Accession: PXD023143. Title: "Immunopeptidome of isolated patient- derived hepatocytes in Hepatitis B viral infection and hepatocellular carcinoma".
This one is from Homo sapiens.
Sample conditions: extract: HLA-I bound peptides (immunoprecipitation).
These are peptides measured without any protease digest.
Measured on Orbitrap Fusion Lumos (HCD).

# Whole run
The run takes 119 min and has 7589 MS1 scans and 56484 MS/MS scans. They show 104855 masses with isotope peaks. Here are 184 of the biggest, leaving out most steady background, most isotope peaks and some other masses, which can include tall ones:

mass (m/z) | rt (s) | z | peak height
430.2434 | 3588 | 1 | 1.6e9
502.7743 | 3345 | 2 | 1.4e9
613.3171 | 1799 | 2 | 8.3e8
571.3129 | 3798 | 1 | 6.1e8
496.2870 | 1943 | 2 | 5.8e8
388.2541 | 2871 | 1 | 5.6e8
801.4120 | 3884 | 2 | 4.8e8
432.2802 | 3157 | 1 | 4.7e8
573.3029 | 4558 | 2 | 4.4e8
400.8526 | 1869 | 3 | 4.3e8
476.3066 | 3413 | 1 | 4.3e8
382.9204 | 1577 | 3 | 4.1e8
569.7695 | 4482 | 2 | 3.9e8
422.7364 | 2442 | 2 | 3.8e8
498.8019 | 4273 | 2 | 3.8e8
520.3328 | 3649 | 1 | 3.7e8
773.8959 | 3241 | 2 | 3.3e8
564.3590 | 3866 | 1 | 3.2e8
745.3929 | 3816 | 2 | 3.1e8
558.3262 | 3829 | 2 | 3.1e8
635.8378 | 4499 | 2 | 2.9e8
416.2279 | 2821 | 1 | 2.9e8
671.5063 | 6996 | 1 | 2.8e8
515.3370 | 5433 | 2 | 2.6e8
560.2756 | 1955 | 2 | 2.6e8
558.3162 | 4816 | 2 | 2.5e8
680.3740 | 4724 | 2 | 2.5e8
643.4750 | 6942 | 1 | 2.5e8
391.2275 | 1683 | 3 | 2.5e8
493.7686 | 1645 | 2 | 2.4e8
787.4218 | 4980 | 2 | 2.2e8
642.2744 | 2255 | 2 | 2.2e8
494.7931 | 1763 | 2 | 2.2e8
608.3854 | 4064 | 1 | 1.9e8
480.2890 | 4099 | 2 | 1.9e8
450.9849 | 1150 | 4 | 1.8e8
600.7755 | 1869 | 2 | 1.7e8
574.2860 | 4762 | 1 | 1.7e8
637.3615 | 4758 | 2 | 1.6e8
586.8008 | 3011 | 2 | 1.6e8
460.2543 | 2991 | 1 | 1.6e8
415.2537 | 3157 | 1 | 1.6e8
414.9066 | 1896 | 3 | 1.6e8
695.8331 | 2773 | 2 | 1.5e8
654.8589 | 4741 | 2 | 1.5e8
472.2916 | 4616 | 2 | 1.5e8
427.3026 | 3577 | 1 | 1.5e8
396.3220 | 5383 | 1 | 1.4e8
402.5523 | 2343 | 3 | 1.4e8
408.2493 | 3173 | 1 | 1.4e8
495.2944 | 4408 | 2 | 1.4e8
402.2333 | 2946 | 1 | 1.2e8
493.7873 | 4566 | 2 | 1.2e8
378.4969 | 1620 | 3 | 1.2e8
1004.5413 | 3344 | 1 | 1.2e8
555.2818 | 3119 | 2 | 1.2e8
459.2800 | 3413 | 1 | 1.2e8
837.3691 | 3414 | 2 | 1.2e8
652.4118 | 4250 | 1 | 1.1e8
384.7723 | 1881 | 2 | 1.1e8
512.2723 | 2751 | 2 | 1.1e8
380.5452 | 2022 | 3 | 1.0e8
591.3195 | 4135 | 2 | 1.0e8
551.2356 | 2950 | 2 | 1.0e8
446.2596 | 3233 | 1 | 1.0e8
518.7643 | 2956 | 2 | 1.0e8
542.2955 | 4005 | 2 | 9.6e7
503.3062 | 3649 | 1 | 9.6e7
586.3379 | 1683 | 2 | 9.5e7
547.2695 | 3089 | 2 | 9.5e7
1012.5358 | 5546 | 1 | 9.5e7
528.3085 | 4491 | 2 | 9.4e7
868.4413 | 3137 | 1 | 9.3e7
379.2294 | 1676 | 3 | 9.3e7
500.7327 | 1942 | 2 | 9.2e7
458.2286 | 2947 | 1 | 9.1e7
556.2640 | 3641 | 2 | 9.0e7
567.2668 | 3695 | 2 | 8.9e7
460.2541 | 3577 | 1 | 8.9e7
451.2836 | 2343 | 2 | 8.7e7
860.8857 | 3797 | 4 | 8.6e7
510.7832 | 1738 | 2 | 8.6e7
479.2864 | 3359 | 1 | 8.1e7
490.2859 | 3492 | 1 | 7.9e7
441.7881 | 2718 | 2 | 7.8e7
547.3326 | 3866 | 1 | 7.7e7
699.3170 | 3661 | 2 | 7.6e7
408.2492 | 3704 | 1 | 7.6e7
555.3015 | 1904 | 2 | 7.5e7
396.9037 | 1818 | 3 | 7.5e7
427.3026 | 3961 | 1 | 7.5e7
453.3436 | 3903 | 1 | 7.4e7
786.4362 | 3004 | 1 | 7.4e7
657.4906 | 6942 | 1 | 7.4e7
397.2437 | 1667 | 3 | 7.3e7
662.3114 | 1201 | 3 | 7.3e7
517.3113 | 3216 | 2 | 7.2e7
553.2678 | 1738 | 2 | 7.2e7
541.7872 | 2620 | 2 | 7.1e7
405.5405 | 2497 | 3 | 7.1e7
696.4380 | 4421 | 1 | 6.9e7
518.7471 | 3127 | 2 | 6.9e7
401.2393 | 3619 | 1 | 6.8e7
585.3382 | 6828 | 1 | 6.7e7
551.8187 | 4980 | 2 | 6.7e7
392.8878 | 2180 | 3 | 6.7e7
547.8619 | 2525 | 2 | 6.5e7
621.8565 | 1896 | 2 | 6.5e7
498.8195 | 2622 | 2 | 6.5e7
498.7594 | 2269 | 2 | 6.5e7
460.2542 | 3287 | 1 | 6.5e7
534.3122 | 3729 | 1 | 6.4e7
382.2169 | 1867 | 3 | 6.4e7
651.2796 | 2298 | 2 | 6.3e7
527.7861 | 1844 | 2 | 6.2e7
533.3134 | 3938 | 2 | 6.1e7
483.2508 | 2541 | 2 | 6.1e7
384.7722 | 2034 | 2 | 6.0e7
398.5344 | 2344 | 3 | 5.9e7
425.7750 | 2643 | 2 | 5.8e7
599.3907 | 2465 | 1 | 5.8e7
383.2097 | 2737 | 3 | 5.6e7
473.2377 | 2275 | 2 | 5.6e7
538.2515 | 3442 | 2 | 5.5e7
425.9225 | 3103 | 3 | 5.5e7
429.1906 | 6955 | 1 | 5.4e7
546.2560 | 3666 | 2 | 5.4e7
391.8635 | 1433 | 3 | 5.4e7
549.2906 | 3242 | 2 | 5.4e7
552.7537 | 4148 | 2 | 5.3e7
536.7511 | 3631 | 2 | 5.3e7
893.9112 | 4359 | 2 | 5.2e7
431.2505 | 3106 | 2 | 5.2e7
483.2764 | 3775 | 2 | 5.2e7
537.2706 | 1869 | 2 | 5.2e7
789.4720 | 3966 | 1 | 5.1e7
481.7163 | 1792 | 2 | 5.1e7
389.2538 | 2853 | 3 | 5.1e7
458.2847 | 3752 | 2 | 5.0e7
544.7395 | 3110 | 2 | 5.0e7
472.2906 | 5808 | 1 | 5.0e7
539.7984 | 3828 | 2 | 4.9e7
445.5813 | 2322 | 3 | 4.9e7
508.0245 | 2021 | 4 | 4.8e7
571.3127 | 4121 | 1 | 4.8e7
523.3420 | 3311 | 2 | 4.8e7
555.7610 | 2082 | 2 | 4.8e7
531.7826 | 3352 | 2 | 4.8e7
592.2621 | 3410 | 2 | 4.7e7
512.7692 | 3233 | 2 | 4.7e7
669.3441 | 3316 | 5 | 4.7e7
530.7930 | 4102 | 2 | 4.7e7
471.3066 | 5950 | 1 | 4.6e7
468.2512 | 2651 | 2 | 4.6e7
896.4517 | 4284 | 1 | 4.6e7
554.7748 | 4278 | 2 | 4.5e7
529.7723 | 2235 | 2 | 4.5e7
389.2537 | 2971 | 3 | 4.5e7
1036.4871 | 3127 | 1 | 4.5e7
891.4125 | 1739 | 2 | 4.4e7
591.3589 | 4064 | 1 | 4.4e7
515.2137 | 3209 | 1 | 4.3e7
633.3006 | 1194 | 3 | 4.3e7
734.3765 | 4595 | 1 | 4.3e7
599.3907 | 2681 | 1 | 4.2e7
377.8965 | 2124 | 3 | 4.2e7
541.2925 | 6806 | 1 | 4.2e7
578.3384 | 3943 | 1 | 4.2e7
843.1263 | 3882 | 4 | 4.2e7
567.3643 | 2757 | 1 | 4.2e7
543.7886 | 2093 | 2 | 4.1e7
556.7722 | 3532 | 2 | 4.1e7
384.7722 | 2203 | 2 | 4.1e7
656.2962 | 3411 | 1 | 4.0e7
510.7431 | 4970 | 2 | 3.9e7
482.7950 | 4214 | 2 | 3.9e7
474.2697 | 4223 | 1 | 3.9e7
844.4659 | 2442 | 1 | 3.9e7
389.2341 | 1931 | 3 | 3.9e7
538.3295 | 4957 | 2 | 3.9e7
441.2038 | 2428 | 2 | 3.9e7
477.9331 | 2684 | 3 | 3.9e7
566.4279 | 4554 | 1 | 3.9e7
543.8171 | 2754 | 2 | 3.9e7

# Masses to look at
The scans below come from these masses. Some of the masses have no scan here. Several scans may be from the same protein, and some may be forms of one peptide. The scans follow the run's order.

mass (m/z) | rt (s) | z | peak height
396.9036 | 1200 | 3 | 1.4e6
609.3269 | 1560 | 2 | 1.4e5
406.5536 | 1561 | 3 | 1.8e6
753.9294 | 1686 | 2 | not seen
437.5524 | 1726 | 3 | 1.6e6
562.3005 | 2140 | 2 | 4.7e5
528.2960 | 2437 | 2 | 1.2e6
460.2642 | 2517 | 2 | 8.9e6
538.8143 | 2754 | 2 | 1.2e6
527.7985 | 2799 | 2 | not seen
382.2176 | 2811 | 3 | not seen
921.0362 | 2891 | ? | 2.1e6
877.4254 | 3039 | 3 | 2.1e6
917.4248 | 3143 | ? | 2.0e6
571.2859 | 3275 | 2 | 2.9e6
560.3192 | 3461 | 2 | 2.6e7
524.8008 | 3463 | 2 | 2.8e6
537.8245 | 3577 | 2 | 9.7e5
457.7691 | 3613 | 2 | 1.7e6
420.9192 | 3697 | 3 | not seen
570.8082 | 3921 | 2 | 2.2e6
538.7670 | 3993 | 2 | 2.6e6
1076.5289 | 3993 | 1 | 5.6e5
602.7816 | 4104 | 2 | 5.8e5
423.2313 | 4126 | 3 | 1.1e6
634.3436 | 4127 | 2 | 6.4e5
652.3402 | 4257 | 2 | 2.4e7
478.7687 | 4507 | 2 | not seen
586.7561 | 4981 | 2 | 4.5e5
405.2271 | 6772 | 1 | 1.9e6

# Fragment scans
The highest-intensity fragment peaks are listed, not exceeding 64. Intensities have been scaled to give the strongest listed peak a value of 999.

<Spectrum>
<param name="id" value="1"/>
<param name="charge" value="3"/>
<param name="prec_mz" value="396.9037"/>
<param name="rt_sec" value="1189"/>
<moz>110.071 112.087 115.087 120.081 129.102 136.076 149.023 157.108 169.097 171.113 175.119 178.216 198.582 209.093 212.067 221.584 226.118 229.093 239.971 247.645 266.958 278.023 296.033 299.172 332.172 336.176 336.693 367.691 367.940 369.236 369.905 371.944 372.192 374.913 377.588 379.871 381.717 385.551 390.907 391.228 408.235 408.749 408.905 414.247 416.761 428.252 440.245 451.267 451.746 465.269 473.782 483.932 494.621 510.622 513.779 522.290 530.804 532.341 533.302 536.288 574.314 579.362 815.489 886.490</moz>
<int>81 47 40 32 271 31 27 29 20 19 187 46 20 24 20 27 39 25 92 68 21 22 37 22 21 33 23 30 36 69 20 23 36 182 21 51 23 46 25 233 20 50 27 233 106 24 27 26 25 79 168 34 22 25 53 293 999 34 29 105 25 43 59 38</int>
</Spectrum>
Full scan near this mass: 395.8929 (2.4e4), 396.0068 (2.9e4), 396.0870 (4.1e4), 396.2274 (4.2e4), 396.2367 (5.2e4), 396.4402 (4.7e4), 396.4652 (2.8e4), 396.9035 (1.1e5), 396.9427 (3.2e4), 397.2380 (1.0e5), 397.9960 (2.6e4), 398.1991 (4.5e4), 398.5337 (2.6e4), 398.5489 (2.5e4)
Explained peaks: {"imm R-NH3": 112.087, "imm Y": 136.076, "y1-H2O": 157.108, "y1": 175.119, "b2-NH3": 226.118, "internal NN": 229.093, "parent-NH3^3": 391.228, "y6^2": 416.761, "y3": 451.267, "y7-NH3^2": 465.269, "y7^2": 473.782, "y8-NH3^2": 522.290, "y8^2": 530.804, "y4": 579.362, "y6-NH3": 815.489}
Candidates, best first:
- KNNPRKYLR	99%

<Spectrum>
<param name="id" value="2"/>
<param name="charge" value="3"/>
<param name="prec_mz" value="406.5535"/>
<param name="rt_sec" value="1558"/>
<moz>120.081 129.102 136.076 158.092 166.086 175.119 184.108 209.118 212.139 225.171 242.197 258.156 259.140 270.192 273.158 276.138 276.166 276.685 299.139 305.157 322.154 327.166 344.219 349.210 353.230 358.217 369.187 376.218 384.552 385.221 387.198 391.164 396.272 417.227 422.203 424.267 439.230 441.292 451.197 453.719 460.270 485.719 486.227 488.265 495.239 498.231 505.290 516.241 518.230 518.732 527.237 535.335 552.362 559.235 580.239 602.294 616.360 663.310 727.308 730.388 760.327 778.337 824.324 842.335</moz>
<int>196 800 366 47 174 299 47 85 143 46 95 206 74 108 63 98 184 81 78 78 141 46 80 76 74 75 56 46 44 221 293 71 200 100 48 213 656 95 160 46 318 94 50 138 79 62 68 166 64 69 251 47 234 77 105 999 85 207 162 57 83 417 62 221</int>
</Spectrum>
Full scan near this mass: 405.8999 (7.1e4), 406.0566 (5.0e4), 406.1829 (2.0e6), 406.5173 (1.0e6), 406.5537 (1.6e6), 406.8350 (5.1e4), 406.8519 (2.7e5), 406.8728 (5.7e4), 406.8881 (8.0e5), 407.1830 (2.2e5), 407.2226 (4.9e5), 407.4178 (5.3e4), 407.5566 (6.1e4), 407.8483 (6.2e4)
Explained peaks: {"imm Y": 136.076, "y1-NH3": 158.092, "y1": 175.119, "b3^2": 209.118, "a2": 242.197, "y2-H2O": 258.156, "y2-NH3": 259.140, "b2": 270.192, "y2": 276.166, "b3-CH4SO": 353.230, "parent-CH4SO^3": 385.221, "b3": 417.227, "y3-NH3": 422.203, "b4-CH4SO": 424.267, "y3": 439.230, "a4": 460.270, "b4": 488.265, "b5-CH4SO": 552.362, "y4": 602.294, "b5": 616.360, "y5": 730.388}
Candidates, best first:
- RIM[Oxidation]AKYYTR	99%

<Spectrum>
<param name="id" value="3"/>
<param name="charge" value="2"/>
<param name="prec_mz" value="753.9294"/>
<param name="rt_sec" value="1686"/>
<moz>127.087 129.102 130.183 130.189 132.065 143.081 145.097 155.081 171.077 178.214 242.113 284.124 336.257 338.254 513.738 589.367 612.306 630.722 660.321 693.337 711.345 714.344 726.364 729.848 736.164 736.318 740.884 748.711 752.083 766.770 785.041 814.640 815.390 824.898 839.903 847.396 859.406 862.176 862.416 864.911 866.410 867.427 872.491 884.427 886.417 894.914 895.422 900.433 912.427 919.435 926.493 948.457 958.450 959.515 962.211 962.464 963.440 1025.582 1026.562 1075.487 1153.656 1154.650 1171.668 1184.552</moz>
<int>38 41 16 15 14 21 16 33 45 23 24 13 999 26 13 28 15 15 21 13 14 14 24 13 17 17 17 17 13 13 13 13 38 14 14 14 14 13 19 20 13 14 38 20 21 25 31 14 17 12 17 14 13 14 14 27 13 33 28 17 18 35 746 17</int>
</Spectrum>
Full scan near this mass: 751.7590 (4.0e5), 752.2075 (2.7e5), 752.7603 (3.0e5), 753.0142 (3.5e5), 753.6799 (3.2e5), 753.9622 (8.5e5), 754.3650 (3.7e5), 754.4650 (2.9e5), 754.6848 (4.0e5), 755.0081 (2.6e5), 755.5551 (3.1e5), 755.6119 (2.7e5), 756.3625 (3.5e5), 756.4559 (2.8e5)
Explained peaks: no ion series assigned
Candidates, best first: no reliable match

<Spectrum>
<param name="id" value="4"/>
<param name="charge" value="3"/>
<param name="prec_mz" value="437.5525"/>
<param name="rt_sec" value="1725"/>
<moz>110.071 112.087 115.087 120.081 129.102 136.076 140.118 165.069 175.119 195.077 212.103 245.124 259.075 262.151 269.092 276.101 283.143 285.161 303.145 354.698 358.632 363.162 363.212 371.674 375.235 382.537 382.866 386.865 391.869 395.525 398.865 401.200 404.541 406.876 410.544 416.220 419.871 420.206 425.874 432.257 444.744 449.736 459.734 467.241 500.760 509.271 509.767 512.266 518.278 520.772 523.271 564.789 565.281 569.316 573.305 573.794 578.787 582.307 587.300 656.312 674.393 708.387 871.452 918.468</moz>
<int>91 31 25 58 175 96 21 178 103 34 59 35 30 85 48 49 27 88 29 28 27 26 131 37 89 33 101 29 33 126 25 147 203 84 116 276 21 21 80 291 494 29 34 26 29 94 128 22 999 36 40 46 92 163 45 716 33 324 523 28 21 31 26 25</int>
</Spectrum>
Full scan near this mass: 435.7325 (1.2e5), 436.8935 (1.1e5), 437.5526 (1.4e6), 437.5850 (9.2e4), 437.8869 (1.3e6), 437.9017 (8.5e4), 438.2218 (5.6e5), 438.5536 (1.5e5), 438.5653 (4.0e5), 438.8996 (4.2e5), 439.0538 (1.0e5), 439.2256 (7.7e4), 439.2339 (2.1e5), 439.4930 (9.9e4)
Explained peaks: {"imm H": 110.071, "imm R-NH3": 112.087, "imm F": 120.081, "imm Y": 136.076, "y1": 175.119, "b2-CH4SO": 212.103, "y2-NH3": 245.124, "b2-NH3": 259.075, "y2": 262.151, "b2": 276.101, "y5^2": 285.161, "y6-NH3^2": 354.698, "b5-NH3^2": 363.162, "y6^2": 363.212, "b5^2": 371.674, "y3": 375.235, "parent-CH4SO^3": 416.220, "y4": 432.257, "y7^2": 444.744, "internal FYR": 467.241, "y8-H2O^2": 509.271, "y8-NH3^2": 509.767, "y8^2": 518.278, "y5": 569.316, "y9-H2O^2": 573.305, "y9-NH3^2": 573.794, "y9^2": 582.307, "y6-NH3": 708.387, "y7-NH3": 871.452}
Candidates, best first:
- M[Oxidation]QFYRHGISR	99%

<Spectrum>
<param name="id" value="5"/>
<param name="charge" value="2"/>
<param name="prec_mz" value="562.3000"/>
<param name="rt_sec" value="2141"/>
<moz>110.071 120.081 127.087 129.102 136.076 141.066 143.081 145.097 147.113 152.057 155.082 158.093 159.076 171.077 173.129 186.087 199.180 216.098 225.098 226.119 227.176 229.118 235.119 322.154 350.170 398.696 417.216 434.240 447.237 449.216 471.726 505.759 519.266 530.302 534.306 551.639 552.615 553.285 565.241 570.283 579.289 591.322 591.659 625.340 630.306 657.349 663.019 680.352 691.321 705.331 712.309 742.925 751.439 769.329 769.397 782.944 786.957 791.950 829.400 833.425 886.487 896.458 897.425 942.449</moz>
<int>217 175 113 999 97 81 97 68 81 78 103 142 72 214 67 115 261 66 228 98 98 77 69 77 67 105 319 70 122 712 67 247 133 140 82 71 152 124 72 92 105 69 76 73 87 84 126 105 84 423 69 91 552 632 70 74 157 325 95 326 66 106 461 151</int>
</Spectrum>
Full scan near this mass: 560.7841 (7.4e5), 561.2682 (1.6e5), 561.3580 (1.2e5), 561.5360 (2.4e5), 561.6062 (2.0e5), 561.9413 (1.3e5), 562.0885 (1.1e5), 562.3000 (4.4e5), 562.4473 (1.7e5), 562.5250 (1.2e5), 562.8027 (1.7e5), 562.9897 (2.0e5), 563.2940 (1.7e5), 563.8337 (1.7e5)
Explained peaks: {"imm F": 120.081, "y1-NH3": 158.093, "a2": 199.180, "b2": 227.176, "y2": 322.154, "y7-CH4SO^2": 417.216, "internal KGFN": 447.237, "y7^2": 449.216, "y8^2": 505.759, "parent-CH4SO^2": 530.302, "y4": 565.241, "y6-CH4SO": 705.331, "y5": 712.309, "y6": 769.329, "y7-CH4SO": 833.425, "y7": 897.425}
Candidates, best first:
- ILKGFNEM[Oxidation]R	99%

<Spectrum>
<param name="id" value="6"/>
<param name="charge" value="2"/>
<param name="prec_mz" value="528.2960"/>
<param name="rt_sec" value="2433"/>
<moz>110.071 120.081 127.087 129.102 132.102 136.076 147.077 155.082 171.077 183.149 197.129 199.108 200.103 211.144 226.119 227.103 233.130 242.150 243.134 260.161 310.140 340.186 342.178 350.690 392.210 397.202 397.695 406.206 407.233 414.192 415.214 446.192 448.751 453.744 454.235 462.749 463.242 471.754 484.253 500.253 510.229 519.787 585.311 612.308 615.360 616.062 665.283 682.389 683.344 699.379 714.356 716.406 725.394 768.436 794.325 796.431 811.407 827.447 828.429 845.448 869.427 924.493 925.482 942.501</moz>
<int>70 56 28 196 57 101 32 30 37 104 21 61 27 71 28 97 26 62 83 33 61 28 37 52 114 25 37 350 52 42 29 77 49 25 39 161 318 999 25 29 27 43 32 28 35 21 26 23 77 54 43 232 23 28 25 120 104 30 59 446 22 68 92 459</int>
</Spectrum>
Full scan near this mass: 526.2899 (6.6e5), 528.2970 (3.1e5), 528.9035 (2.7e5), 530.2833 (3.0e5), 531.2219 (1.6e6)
Explained peaks: {"y1": 132.102, "a2": 183.149, "internal PE-CO": 199.108, "internal QA": 200.103, "b2": 211.144, "internal PE": 227.103, "y2-H2O": 242.150, "y2-NH3": 243.134, "y2": 260.161, "b3": 340.186, "b8-H2O^2": 453.744, "b8-NH3^2": 454.235, "b8^2": 462.749, "y8-NH3^2": 463.242, "y8^2": 471.754, "internal PETR": 484.253, "parent-NH3^2": 519.787, "internal PETRQ": 612.308, "y5": 615.360, "internal PETRQA": 683.344, "y6-NH3": 699.379, "y6": 716.406, "b6": 725.394, "a7": 768.436, "b7": 796.431, "y7-NH3": 828.429, "y7": 845.448, "b8": 924.493, "y8-NH3": 925.482, "y8": 942.501}
Candidates, best first:
- LPETRQAQL	99%

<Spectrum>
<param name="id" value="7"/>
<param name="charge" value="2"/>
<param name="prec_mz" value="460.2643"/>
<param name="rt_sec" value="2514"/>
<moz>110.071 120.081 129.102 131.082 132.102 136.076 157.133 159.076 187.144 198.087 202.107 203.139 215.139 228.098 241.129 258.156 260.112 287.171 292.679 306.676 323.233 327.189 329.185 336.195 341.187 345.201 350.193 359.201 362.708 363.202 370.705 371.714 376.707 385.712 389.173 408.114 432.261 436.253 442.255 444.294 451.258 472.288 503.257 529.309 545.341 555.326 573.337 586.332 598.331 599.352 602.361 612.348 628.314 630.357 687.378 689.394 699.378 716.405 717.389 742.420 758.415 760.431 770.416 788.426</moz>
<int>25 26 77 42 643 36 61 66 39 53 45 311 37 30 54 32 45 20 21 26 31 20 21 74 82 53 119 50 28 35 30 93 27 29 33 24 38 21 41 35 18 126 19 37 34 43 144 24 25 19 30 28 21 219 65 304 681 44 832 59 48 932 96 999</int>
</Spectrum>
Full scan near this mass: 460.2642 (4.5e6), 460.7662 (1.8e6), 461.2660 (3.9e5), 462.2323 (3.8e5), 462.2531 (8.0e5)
Explained peaks: {"internal TG-CO": 131.082, "y1": 132.102, "internal TG": 159.076, "internal TL-CO": 187.144, "y2": 203.139, "internal TL": 215.139, "b2-NH3": 241.129, "b2": 258.156, "b5^2": 287.171, "b6-H2O^2": 306.676, "y4-H2O": 329.185, "b7-H2O^2": 350.193, "b3": 359.201, "b8-H2O^2": 385.712, "a4": 444.294, "parent-H2O^2": 451.258, "b4": 472.288, "a5": 545.341, "b5-H2O": 555.326, "b5": 573.337, "a6": 602.361, "b6-H2O": 612.348, "b6": 630.357, "a7": 689.394, "b7-H2O": 699.378, "b7": 717.389, "a8": 760.431, "b8-H2O": 770.416, "b8": 788.426}
Candidates, best first:
- TRTLTGSAL	99%

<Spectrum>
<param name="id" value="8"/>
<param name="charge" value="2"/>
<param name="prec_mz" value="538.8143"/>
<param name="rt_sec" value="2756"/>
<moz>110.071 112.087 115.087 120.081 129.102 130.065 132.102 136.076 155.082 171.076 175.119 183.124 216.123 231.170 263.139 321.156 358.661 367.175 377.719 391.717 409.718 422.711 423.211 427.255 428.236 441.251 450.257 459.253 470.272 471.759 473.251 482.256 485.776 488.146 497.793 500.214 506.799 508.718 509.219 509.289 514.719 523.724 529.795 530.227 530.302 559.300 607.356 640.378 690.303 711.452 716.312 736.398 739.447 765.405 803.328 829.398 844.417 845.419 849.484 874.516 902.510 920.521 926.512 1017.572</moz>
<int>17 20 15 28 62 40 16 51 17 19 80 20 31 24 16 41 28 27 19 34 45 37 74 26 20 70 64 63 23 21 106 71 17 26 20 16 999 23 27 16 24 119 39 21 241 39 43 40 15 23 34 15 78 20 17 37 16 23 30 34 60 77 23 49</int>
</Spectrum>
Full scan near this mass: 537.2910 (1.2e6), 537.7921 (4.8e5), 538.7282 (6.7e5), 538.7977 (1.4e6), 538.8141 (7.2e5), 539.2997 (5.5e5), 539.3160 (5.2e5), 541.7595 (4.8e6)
Explained peaks: {"imm R-NH3": 112.087, "imm Y": 136.076, "y1": 175.119, "y2-NH3": 321.156, "b4": 470.272, "b5-H2O": 509.289, "parent-NH3^2": 530.302, "y5": 607.356, "b6": 640.378, "a7": 711.452, "y6": 736.398, "b7": 739.447, "y7": 849.484, "a8": 874.516, "b8": 902.510, "y8": 920.521}
Candidates, best first:
- RALEGLVYR	99%

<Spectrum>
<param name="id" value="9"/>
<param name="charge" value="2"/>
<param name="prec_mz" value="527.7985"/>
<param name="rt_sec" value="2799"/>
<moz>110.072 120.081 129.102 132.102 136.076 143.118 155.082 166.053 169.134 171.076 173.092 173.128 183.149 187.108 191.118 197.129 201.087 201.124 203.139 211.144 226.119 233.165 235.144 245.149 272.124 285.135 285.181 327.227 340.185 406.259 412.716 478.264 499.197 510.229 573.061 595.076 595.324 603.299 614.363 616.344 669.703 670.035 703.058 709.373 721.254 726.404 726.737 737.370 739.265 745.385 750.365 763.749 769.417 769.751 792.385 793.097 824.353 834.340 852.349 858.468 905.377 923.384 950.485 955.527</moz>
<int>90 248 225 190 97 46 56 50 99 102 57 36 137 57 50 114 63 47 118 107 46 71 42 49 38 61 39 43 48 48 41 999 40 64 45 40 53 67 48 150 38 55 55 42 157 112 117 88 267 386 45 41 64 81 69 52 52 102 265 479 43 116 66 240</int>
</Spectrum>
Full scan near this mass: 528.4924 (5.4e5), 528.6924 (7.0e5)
Explained peaks: {"y1": 132.102, "a2": 169.134, "b2": 197.129, "y2": 203.139, "internal PLE": 340.185, "y8^2": 478.264, "y5": 616.344, "y6": 745.385, "y7": 858.468, "y8": 955.527}
Candidates, best first:
- VPLEQERAL	99%

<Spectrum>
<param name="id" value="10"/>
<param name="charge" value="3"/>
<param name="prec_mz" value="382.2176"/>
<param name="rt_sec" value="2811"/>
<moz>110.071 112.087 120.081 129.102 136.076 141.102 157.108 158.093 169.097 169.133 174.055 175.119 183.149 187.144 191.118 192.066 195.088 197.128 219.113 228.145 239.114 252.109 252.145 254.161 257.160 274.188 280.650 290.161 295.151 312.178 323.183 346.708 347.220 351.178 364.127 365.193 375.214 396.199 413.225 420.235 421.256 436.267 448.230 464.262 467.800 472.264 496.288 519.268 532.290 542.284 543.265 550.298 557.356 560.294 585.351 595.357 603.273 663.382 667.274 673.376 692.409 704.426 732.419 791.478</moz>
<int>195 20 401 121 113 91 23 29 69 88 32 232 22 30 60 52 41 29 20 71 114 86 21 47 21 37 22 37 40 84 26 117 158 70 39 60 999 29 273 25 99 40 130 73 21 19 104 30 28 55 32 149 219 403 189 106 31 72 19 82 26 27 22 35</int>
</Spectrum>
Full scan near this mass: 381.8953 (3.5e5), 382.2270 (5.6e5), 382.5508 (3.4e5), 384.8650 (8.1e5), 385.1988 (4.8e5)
Explained peaks: {"imm H": 110.071, "imm R-NH3": 112.087, "imm F": 120.081, "y1-H2O": 157.108, "y1-NH3": 158.093, "y1": 175.119, "internal AF-CO": 191.118, "internal AF": 219.113, "b2": 228.145, "internal TH": 239.114, "y4^2": 280.650, "y2-NH3": 295.151, "y2": 312.178, "a3": 347.220, "b3": 375.214, "y3-NH3": 396.199, "y3": 413.225, "b4": 472.264, "y4-H2O": 542.284, "y4-NH3": 543.265, "a5": 557.356, "y4": 560.294, "b5": 585.351, "y5": 673.376, "a6": 704.426, "b6": 732.419}
Candidates, best first:
- RAFPLFTHR	99%

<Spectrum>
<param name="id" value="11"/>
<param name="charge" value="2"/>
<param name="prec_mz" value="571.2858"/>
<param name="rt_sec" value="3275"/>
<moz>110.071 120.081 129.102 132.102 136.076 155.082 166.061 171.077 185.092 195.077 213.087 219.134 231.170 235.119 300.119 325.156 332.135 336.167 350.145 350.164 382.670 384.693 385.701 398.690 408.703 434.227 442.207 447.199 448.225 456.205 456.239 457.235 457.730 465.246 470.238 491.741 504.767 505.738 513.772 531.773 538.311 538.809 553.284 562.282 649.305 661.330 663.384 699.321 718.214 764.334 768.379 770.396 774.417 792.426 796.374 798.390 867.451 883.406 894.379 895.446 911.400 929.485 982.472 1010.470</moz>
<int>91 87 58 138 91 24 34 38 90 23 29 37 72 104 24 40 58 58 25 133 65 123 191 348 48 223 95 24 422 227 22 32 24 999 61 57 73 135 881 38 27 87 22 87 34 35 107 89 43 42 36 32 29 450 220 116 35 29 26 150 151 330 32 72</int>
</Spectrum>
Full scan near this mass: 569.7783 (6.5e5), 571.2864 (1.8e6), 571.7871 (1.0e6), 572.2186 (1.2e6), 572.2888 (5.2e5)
Explained peaks: {"imm H": 110.071, "imm F": 120.081, "y1": 132.102, "a2": 185.092, "b2-H2O": 195.077, "b2": 213.087, "y2": 231.170, "internal PH": 235.119, "b3-H2O": 332.135, "b3": 350.145, "b6^2": 382.670, "b7-H2O^2": 447.199, "b7^2": 456.205, "y7-H2O^2": 456.239, "y7^2": 465.246, "y8-H2O^2": 504.767, "b8^2": 505.738, "y8^2": 513.772, "parent-H2O^2": 562.282, "internal PHERE": 649.305, "y5": 663.384, "b6": 764.334, "y6-H2O": 774.417, "y6": 792.426, "internal PHEREF": 796.374, "a7": 883.406, "b7-NH3": 894.379, "b7": 911.400, "y7": 929.485, "a8": 982.472, "b8": 1010.470}
Candidates, best first:
- DPHEREFVI	99%

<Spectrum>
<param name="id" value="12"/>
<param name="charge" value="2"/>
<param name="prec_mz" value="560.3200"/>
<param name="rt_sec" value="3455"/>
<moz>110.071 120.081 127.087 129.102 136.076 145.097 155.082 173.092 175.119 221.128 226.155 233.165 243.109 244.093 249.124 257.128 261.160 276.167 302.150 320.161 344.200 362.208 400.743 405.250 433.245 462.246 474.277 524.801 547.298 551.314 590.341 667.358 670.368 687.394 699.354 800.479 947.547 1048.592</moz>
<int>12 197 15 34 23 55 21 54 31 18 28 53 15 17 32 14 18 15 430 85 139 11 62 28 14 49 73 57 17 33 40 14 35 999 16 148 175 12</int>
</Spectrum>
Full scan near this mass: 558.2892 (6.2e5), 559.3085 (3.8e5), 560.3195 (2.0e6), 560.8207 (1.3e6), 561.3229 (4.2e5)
Explained peaks: {"imm F": 120.081, "a2": 145.097, "b2-H2O": 155.082, "b2": 173.092, "y1": 175.119, "internal TF-CO": 221.128, "internal PK": 226.155, "internal FL-CO": 233.165, "internal TF": 249.124, "internal FL": 261.160, "y2": 276.167, "b3-H2O": 302.150, "b3": 320.161, "y5^2": 344.200, "internal TFL": 362.208, "y6^2": 400.743, "a4": 405.250, "b4": 433.245, "y3": 462.246, "y7^2": 474.277, "y8^2": 524.801, "parent-H2O^2": 551.314, "y4": 590.341, "y5-NH3": 670.368, "y5": 687.394, "y6": 800.479, "y7": 947.547, "y8": 1048.592}
Candidates, best first:
- ATFLPKWTR	99%

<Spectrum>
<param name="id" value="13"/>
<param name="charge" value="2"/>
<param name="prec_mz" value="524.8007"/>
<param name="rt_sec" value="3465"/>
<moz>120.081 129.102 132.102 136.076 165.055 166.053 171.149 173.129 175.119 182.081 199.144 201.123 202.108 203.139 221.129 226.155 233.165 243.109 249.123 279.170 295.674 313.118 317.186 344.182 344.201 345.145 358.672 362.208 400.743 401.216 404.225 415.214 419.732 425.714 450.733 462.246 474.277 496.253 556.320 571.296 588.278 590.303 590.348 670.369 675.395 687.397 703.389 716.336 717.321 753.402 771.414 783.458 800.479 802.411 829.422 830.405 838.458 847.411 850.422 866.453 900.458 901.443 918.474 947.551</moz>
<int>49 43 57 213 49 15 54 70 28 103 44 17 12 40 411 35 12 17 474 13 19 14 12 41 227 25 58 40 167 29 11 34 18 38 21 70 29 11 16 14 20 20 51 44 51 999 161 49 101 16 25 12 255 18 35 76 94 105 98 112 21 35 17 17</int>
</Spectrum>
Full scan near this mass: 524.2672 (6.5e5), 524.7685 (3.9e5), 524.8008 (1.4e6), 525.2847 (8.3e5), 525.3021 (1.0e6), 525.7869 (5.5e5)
Compared with scan 12, this peptide measures about 71.04 Da lighter. The peaks in common include scan 12's y1, y3, y5, y5^2, y6, y6^2, y7 and y7^2. Moved by the same mass: that scan's b3 to 249.123 (b2 here), b4 to 362.208 (b3 here).
Explained peaks: {"imm F": 120.081, "y1": 175.119, "a2": 221.129, "internal PK": 226.155, "b2": 249.123, "y4^2": 295.674, "y5^2": 344.201, "b3": 362.208, "y6^2": 400.743, "y3": 462.246, "y7^2": 474.277, "y5-NH3": 670.369, "y5": 687.397, "y6-NH3": 783.458, "y6": 800.479, "y7": 947.551}
Candidates, best first:
- TFLPKWTR	99%
Probable second peptide in the scan: SLARAGFYY (2+, m/z 524.27): y1 182.081, b2 201.123, y2 345.145, b6 556.320, b7 703.389, y7 847.411, b8 866.453

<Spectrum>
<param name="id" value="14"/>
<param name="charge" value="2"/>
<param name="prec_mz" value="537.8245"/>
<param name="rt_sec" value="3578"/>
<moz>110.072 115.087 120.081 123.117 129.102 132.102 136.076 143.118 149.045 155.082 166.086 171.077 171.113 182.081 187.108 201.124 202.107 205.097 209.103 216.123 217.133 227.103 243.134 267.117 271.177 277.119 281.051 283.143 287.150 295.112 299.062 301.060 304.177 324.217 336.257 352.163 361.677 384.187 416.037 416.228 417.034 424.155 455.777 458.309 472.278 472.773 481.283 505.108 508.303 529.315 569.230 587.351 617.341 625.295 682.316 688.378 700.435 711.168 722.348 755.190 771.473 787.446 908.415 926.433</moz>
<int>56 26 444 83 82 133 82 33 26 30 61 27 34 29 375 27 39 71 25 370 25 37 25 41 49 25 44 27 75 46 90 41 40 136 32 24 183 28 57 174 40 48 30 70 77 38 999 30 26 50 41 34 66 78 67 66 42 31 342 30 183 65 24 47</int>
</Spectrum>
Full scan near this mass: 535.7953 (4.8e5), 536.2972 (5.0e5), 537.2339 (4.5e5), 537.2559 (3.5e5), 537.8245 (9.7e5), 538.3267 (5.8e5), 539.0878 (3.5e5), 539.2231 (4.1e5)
Explained peaks: {"imm F": 120.081, "y1": 132.102, "y2-NH3": 271.177, "b2-NH3": 287.150, "b2": 304.177, "y8-NH3^2": 455.777, "y4": 458.309, "b8^2": 472.278, "parent-NH3^2": 529.315, "y5": 587.351, "b5": 617.341, "b6": 688.378, "y6": 700.435, "y7": 771.473, "b7": 787.446}
Candidates, best first:
- FRALEAVRL	99%

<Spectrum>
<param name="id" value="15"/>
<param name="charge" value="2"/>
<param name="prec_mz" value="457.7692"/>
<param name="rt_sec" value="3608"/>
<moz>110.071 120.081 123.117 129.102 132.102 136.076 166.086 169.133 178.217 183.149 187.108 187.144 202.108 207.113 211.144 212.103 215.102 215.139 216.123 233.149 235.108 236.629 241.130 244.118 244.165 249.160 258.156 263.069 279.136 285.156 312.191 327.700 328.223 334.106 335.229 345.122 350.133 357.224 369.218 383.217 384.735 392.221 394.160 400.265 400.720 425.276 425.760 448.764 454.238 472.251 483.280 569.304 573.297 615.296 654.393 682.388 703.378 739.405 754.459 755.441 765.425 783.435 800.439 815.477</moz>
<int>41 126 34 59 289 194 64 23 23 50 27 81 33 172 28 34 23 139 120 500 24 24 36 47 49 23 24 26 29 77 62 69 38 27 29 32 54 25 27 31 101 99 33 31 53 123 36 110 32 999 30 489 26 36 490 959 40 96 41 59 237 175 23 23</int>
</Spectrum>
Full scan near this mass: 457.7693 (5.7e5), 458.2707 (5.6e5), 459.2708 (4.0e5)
Explained peaks: {"y1": 132.102, "internal PL-CO": 183.149, "internal VD-CO": 187.108, "internal PL": 211.144, "internal VD": 215.102, "y2-H2O": 215.139, "y2": 233.149, "b4^2": 236.629, "b2-NH3": 241.130, "b2": 258.156, "b5^2": 285.156, "internal PLT": 312.191, "y3-H2O": 328.223, "b3": 357.224, "b7-H2O^2": 383.217, "b7^2": 392.221, "y4-H2O": 425.276, "parent-H2O^2": 448.764, "b4-H2O": 454.238, "b4": 472.251, "b5": 569.304, "a6": 654.393, "b6": 682.388, "a7": 755.441, "b7-H2O": 765.425, "b7": 783.435}
Candidates, best first:
- TRVDPLTL	99%

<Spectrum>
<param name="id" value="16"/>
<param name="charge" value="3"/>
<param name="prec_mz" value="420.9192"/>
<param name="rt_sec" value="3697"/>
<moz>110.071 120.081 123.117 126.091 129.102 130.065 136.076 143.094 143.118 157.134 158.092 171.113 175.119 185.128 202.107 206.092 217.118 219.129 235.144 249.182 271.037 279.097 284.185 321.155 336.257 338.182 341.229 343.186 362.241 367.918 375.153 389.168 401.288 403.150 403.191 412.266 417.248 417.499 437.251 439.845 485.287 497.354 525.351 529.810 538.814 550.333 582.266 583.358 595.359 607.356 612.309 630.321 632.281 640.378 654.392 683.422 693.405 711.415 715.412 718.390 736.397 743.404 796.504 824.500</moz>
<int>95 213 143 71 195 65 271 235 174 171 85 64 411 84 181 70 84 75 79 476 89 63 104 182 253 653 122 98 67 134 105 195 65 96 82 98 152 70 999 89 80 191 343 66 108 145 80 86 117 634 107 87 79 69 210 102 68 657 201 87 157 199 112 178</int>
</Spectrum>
Relative to scan 8, the neutral mass is about 184.12 Da heavier. Recurring here: that scan's y1, y5 and y6. Moved by the same mass: that scan's b4 to 654.392 (b6 here), b6 to 824.500 (b8 here).
Explained peaks: {"imm Y": 136.076, "internal GL-CO": 143.118, "a2": 157.134, "y1-NH3": 158.092, "internal GL": 171.113, "y1": 175.119, "b2": 185.128, "y3^2": 219.129, "y2-NH3": 321.155, "y2": 338.182, "b3": 341.229, "b4": 412.266, "y3": 437.251, "a5": 497.354, "b5": 525.351, "y9-H2O^2": 529.810, "y9^2": 538.814, "y4": 550.333, "y10^2": 595.359, "y5": 607.356, "b6": 654.392, "a7": 683.422, "b7-H2O": 693.405, "b7": 711.415, "y6-H2O": 718.390, "y6": 736.397, "a8": 796.504, "b8": 824.500}
Candidates, best first:
- ALRALEGLVYR	99%

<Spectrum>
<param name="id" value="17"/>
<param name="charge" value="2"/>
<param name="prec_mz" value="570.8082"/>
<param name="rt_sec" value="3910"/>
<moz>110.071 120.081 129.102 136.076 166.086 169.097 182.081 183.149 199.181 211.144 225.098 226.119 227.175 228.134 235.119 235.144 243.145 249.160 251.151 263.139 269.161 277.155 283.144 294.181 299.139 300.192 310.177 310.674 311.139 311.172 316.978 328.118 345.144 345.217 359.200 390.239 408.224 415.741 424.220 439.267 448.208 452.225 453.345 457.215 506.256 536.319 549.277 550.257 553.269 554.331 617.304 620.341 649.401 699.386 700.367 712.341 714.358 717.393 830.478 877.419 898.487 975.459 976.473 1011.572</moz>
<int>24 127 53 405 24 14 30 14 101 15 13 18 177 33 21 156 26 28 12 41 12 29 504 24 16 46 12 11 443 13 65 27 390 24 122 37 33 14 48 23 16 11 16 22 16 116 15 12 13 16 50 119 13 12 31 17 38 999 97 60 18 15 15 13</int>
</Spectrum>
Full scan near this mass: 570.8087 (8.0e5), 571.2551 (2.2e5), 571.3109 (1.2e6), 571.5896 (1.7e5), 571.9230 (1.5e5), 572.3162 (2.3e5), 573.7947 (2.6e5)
Explained peaks: {"imm F": 120.081, "imm Y": 136.076, "y1": 182.081, "internal IP-CO": 183.149, "internal IP": 211.144, "internal NK": 243.145, "internal YI-CO": 249.160, "internal YI": 277.155, "a2": 283.144, "internal PPV": 294.181, "y2": 310.177, "y5^2": 310.674, "b2": 311.139, "internal PVN": 311.172, "y6^2": 359.200, "internal PPVN": 408.224, "y7^2": 415.741, "b3": 424.220, "internal PVNK": 439.267, "y4-NH3": 506.256, "internal PPVNK": 536.319, "y5": 620.341, "b6-H2O": 699.386, "y6-NH3": 700.367, "b6": 717.393, "y7": 830.478}
Candidates, best first:
- FYIPPVNKY	99%

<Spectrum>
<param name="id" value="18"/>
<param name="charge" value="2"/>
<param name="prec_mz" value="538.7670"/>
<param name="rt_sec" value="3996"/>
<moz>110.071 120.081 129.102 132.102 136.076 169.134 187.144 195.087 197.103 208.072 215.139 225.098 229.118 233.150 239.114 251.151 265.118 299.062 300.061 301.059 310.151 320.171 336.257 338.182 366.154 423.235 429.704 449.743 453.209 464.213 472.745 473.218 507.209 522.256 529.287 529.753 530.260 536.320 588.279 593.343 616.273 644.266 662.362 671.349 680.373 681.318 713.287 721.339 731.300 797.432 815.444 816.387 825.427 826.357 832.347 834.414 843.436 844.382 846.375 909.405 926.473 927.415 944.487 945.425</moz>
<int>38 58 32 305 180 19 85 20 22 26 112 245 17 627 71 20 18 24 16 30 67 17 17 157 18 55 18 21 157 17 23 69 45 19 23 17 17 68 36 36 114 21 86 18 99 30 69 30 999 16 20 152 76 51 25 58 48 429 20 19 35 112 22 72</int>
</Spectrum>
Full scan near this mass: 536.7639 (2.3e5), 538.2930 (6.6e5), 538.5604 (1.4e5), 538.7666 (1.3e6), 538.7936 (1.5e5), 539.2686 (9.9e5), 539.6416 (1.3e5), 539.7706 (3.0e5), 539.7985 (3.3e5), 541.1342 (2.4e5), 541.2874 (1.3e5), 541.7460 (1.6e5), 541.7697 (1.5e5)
Explained peaks: {"imm H": 110.071, "y1": 132.102, "imm Y": 136.076, "a2": 197.103, "y2-H2O": 215.139, "b2": 225.098, "internal LD": 229.118, "y2": 233.150, "internal HL": 251.151, "b3-H2O": 320.171, "b3": 338.182, "b6^2": 366.154, "b4": 453.209, "b8-H2O^2": 464.213, "b8^2": 473.218, "internal LDYD": 507.209, "a5": 588.279, "b5": 616.273, "b6-H2O": 713.287, "y6-H2O": 721.339, "b6": 731.300, "a7": 816.387, "b7": 844.382, "b8-H2O": 927.415, "b8": 945.425}
Candidates, best first:
- SHLDYDITL	99%

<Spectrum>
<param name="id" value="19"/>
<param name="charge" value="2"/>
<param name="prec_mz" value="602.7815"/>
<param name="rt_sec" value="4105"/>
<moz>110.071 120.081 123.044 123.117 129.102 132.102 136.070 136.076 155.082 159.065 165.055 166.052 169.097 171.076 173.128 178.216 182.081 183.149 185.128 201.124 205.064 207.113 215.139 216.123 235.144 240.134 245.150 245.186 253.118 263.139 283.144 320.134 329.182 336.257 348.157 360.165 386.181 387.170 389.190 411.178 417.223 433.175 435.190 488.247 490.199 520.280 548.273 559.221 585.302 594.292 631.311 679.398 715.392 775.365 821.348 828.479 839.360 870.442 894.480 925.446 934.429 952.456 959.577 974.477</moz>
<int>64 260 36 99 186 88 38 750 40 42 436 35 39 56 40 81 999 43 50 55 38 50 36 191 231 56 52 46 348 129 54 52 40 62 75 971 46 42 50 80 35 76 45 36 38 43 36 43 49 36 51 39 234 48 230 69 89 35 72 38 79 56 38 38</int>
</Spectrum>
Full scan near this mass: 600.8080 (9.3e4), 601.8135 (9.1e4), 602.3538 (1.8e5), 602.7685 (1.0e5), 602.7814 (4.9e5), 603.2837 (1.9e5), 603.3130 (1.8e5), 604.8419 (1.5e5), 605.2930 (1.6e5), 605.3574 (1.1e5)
Explained peaks: {"imm Y": 136.076, "y1": 182.081, "a2": 235.144, "y2": 253.118, "b2": 263.139, "internal GSLA": 329.182, "internal GDLM[Oxidation]": 433.175, "b4": 435.190, "a5": 520.280, "b5": 548.273, "b6-CH4SO": 631.311, "b8-CH4SO": 775.365, "b8-H2O": 821.348, "b8": 839.360, "b9-H2O": 934.429}
Candidates, best first:
- YVGDLM[Oxidation]GSLAY	99%

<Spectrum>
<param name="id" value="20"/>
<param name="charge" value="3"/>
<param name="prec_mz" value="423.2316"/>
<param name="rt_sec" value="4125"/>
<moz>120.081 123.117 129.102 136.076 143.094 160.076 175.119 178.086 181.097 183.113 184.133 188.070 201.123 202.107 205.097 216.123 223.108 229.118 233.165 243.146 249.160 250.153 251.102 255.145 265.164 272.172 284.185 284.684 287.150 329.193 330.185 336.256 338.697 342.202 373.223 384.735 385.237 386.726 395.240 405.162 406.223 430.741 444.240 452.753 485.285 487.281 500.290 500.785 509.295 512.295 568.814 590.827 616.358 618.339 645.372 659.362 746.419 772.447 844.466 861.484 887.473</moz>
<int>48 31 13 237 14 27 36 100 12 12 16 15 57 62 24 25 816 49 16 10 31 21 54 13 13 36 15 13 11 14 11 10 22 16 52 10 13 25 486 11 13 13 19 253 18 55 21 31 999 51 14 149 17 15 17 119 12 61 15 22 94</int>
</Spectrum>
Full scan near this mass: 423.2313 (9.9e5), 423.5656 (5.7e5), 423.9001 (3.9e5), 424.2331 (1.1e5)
Explained peaks: {"imm F": 120.081, "imm Y": 136.076, "y1": 175.119, "internal LD-CO": 201.123, "a2": 223.108, "internal LD": 229.118, "b2": 251.102, "y2-NH3": 255.145, "y4^2": 265.164, "y2": 272.172, "y5-NH3^2": 330.185, "y5^2": 338.697, "internal LDL": 342.202, "y3": 373.223, "y6-NH3^2": 386.726, "y6^2": 395.240, "y7-NH3^2": 444.240, "y7^2": 452.753, "y8-H2O^2": 500.290, "y8-NH3^2": 500.785, "y8^2": 509.295, "y4-NH3": 512.295, "y9^2": 590.827, "y5-NH3": 659.362, "y6-NH3": 772.447, "y7-NH3": 887.473}
Candidates, best first:
- SYLDLFRTPR	99%

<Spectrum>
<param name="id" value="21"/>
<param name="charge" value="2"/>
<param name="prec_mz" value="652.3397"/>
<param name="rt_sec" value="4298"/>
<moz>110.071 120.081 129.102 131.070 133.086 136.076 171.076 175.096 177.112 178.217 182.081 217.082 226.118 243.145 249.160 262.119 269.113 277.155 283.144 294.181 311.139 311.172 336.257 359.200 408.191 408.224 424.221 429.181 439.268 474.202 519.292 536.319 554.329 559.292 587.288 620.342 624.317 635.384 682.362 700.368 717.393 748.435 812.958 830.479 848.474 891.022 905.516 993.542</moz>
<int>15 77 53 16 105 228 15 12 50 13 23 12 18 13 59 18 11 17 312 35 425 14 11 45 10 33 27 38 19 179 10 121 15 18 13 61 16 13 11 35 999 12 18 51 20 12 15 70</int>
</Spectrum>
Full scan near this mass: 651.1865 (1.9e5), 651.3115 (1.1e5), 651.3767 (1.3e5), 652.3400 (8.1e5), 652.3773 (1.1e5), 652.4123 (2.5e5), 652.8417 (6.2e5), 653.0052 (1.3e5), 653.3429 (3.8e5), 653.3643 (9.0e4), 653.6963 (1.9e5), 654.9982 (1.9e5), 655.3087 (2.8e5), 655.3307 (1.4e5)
Against scan 17, this peptide measures about 163.06 Da heavier. Recurring here: scan 17's y1, y5, y6^2 and y7. Moved by the same mass: that scan's b2 to 474.202 (b3 here), b3 to 587.288 (b4 here).
Explained peaks: {"imm F": 120.081, "imm Y": 136.076, "y1": 182.081, "internal NK": 243.145, "internal YI-CO": 249.160, "internal YI": 277.155, "a2": 283.144, "internal PPV": 294.181, "b2": 311.139, "internal PVN": 311.172, "y6^2": 359.200, "internal PPVN": 408.224, "y3": 424.221, "internal PVNK": 439.268, "b3": 474.202, "internal PPVNK": 536.319, "a4": 559.292, "b4": 587.288, "y5": 620.342, "y6-NH3": 700.368, "y6": 717.393, "y7": 830.479, "y8": 993.542}
Candidates, best first:
- YFYIPPVNKY	99%

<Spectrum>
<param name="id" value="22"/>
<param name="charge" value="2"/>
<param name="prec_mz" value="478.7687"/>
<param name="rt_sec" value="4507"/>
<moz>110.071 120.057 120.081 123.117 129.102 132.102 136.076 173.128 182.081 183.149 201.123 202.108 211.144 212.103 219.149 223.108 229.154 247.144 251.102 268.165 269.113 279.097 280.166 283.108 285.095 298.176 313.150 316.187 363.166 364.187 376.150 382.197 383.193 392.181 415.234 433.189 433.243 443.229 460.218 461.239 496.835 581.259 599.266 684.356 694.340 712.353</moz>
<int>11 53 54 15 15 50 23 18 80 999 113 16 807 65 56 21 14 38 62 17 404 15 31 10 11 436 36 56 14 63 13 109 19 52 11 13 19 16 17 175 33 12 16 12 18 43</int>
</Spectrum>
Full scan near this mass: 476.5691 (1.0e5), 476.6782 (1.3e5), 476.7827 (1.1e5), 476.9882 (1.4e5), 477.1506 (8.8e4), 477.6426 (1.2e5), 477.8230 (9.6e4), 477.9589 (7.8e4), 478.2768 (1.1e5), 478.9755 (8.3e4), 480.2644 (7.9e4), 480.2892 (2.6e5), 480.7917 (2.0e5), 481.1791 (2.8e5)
Explained peaks: {"y1": 132.102, "a2": 183.149, "b2": 211.144, "internal PAV": 268.165, "internal PAVD": 383.193, "internal PAVDSE": 599.266, "a7": 684.356, "b7-H2O": 694.340, "b7": 712.353}
Candidates, best first:
- LPAVDSEIL	90%

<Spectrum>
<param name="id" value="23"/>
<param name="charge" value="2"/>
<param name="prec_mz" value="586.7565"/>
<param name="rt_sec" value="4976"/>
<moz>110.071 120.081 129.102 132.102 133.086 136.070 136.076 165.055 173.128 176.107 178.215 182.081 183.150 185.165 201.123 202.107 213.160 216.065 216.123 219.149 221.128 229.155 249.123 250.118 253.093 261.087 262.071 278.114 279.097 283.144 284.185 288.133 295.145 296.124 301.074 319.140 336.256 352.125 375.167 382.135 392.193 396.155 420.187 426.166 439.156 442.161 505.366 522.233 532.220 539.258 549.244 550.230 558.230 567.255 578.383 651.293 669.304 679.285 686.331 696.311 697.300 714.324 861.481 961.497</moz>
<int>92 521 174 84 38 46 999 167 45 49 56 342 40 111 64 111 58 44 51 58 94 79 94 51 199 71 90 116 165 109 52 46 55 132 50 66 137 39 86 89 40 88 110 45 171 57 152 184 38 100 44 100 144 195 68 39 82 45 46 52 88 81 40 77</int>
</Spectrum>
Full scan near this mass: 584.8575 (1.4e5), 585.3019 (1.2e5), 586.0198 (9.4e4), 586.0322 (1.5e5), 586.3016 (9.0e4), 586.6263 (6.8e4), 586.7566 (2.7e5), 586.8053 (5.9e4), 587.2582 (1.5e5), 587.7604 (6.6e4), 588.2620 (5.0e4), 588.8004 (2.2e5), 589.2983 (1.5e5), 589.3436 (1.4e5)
Explained peaks: {"imm F": 120.081, "imm Y": 136.076, "y1": 182.081, "a2": 221.128, "b2": 249.123, "y2-H2O": 278.114, "y2-NH3": 279.097, "b3-H2O": 288.133, "internal FF": 295.145, "y2": 296.124, "internal GNF": 319.140, "a4": 392.193, "b4": 420.187, "y3-NH3": 442.161, "a5": 539.258, "b5-H2O": 549.244, "b5-NH3": 550.230, "b5": 567.255, "a6": 686.331, "b6-H2O": 696.311, "b6-NH3": 697.300, "b6": 714.324}
Candidates, best first:
- FTGNFFYNY	99%

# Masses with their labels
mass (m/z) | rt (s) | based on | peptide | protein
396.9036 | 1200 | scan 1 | KNNPRKYLR | YBX1 (or a close relative)
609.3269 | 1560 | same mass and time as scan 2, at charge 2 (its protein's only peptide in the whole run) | RIM[Oxidation]AKYYTR | PSMD12 (rests on one peptide)
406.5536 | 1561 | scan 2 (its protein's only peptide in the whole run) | RIM[Oxidation]AKYYTR | PSMD12 (rests on one peptide)
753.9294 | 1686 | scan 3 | unknown | -
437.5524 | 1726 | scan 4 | M[Oxidation]QFYRHGISR | CTSF
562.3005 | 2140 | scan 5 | ILKGFNEM[Oxidation]R | TRIM22
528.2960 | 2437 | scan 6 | LPETRQAQL | SLC22A7
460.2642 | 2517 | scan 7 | TRTLTGSAL | SLC22A7
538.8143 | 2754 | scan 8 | RALEGLVYR | TELO2
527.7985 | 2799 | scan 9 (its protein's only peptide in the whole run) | VPLEQERAL | TRIM47 (rests on one peptide)
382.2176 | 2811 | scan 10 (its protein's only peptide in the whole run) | RAFPLFTHR | NPEPL1 (rests on one peptide)
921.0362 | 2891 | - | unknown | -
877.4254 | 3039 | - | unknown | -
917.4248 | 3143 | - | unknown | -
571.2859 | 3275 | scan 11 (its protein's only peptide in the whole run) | DPHEREFVI | SMARCD1 (rests on one peptide)
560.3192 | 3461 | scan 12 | ATFLPKWTR | CYP27A1
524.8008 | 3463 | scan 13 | TFLPKWTR | CYP27A1
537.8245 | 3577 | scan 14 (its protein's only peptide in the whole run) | FRALEAVRL | CLEC4G (rests on one peptide)
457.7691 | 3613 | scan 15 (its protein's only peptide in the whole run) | TRVDPLTL | CARD10 (rests on one peptide)
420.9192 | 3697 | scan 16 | ALRALEGLVYR | TELO2
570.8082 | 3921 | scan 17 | FYIPPVNKY | NAT2
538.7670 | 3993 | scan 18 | SHLDYDITL | UBXN7
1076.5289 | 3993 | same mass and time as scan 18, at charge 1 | SHLDYDITL | UBXN7
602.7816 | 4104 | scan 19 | YVGDLM[Oxidation]GSLAY | DHCR7
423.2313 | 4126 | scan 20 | SYLDLFRTPR | SLC22A7
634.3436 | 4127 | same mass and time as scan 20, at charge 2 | SYLDLFRTPR | SLC22A7
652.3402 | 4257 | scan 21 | YFYIPPVNKY | NAT2
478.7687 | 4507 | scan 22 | LPAVDSEIL | UBXN7
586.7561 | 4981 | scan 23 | FTGNFFYNY | DHCR7
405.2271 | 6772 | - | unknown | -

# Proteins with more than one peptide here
- Scans 6, 7 and 20: 3 peptides of Solute carrier family 22 member 7 (SLC22A7, Q9Y694). These scans cover residues 201-209, 333-342 and 512-520 of its 548 residues.
- Scans 8 and 16: 2 peptides of Telomere length regulation protein TEL2 homolog (TELO2, Q9Y4R8). These scans cover residues 534-544 of its 837 residues.
- Scans 12 and 13: 2 peptides of Sterol 26-hydroxylase, mitochondrial (CYP27A1, Q02318). These scans cover residues 254-262 of its 531 residues.
- Scans 17 and 21: 2 peptides of Arylamine N-acetyltransferase 2 (NAT2, P11245). These scans cover residues 92-101 of its 290 residues.
- Scans 18 and 22: 2 peptides of UBX domain-containing protein 7 (UBXN7, O94888). These scans cover residues 384-392 and 464-472 of its 489 residues.
- Scans 19 and 23: 2 peptides of 7-dehydrocholesterol reductase (DHCR7, Q9UBM7). These scans cover residues 211-219 and 408-418 of its 475 residues.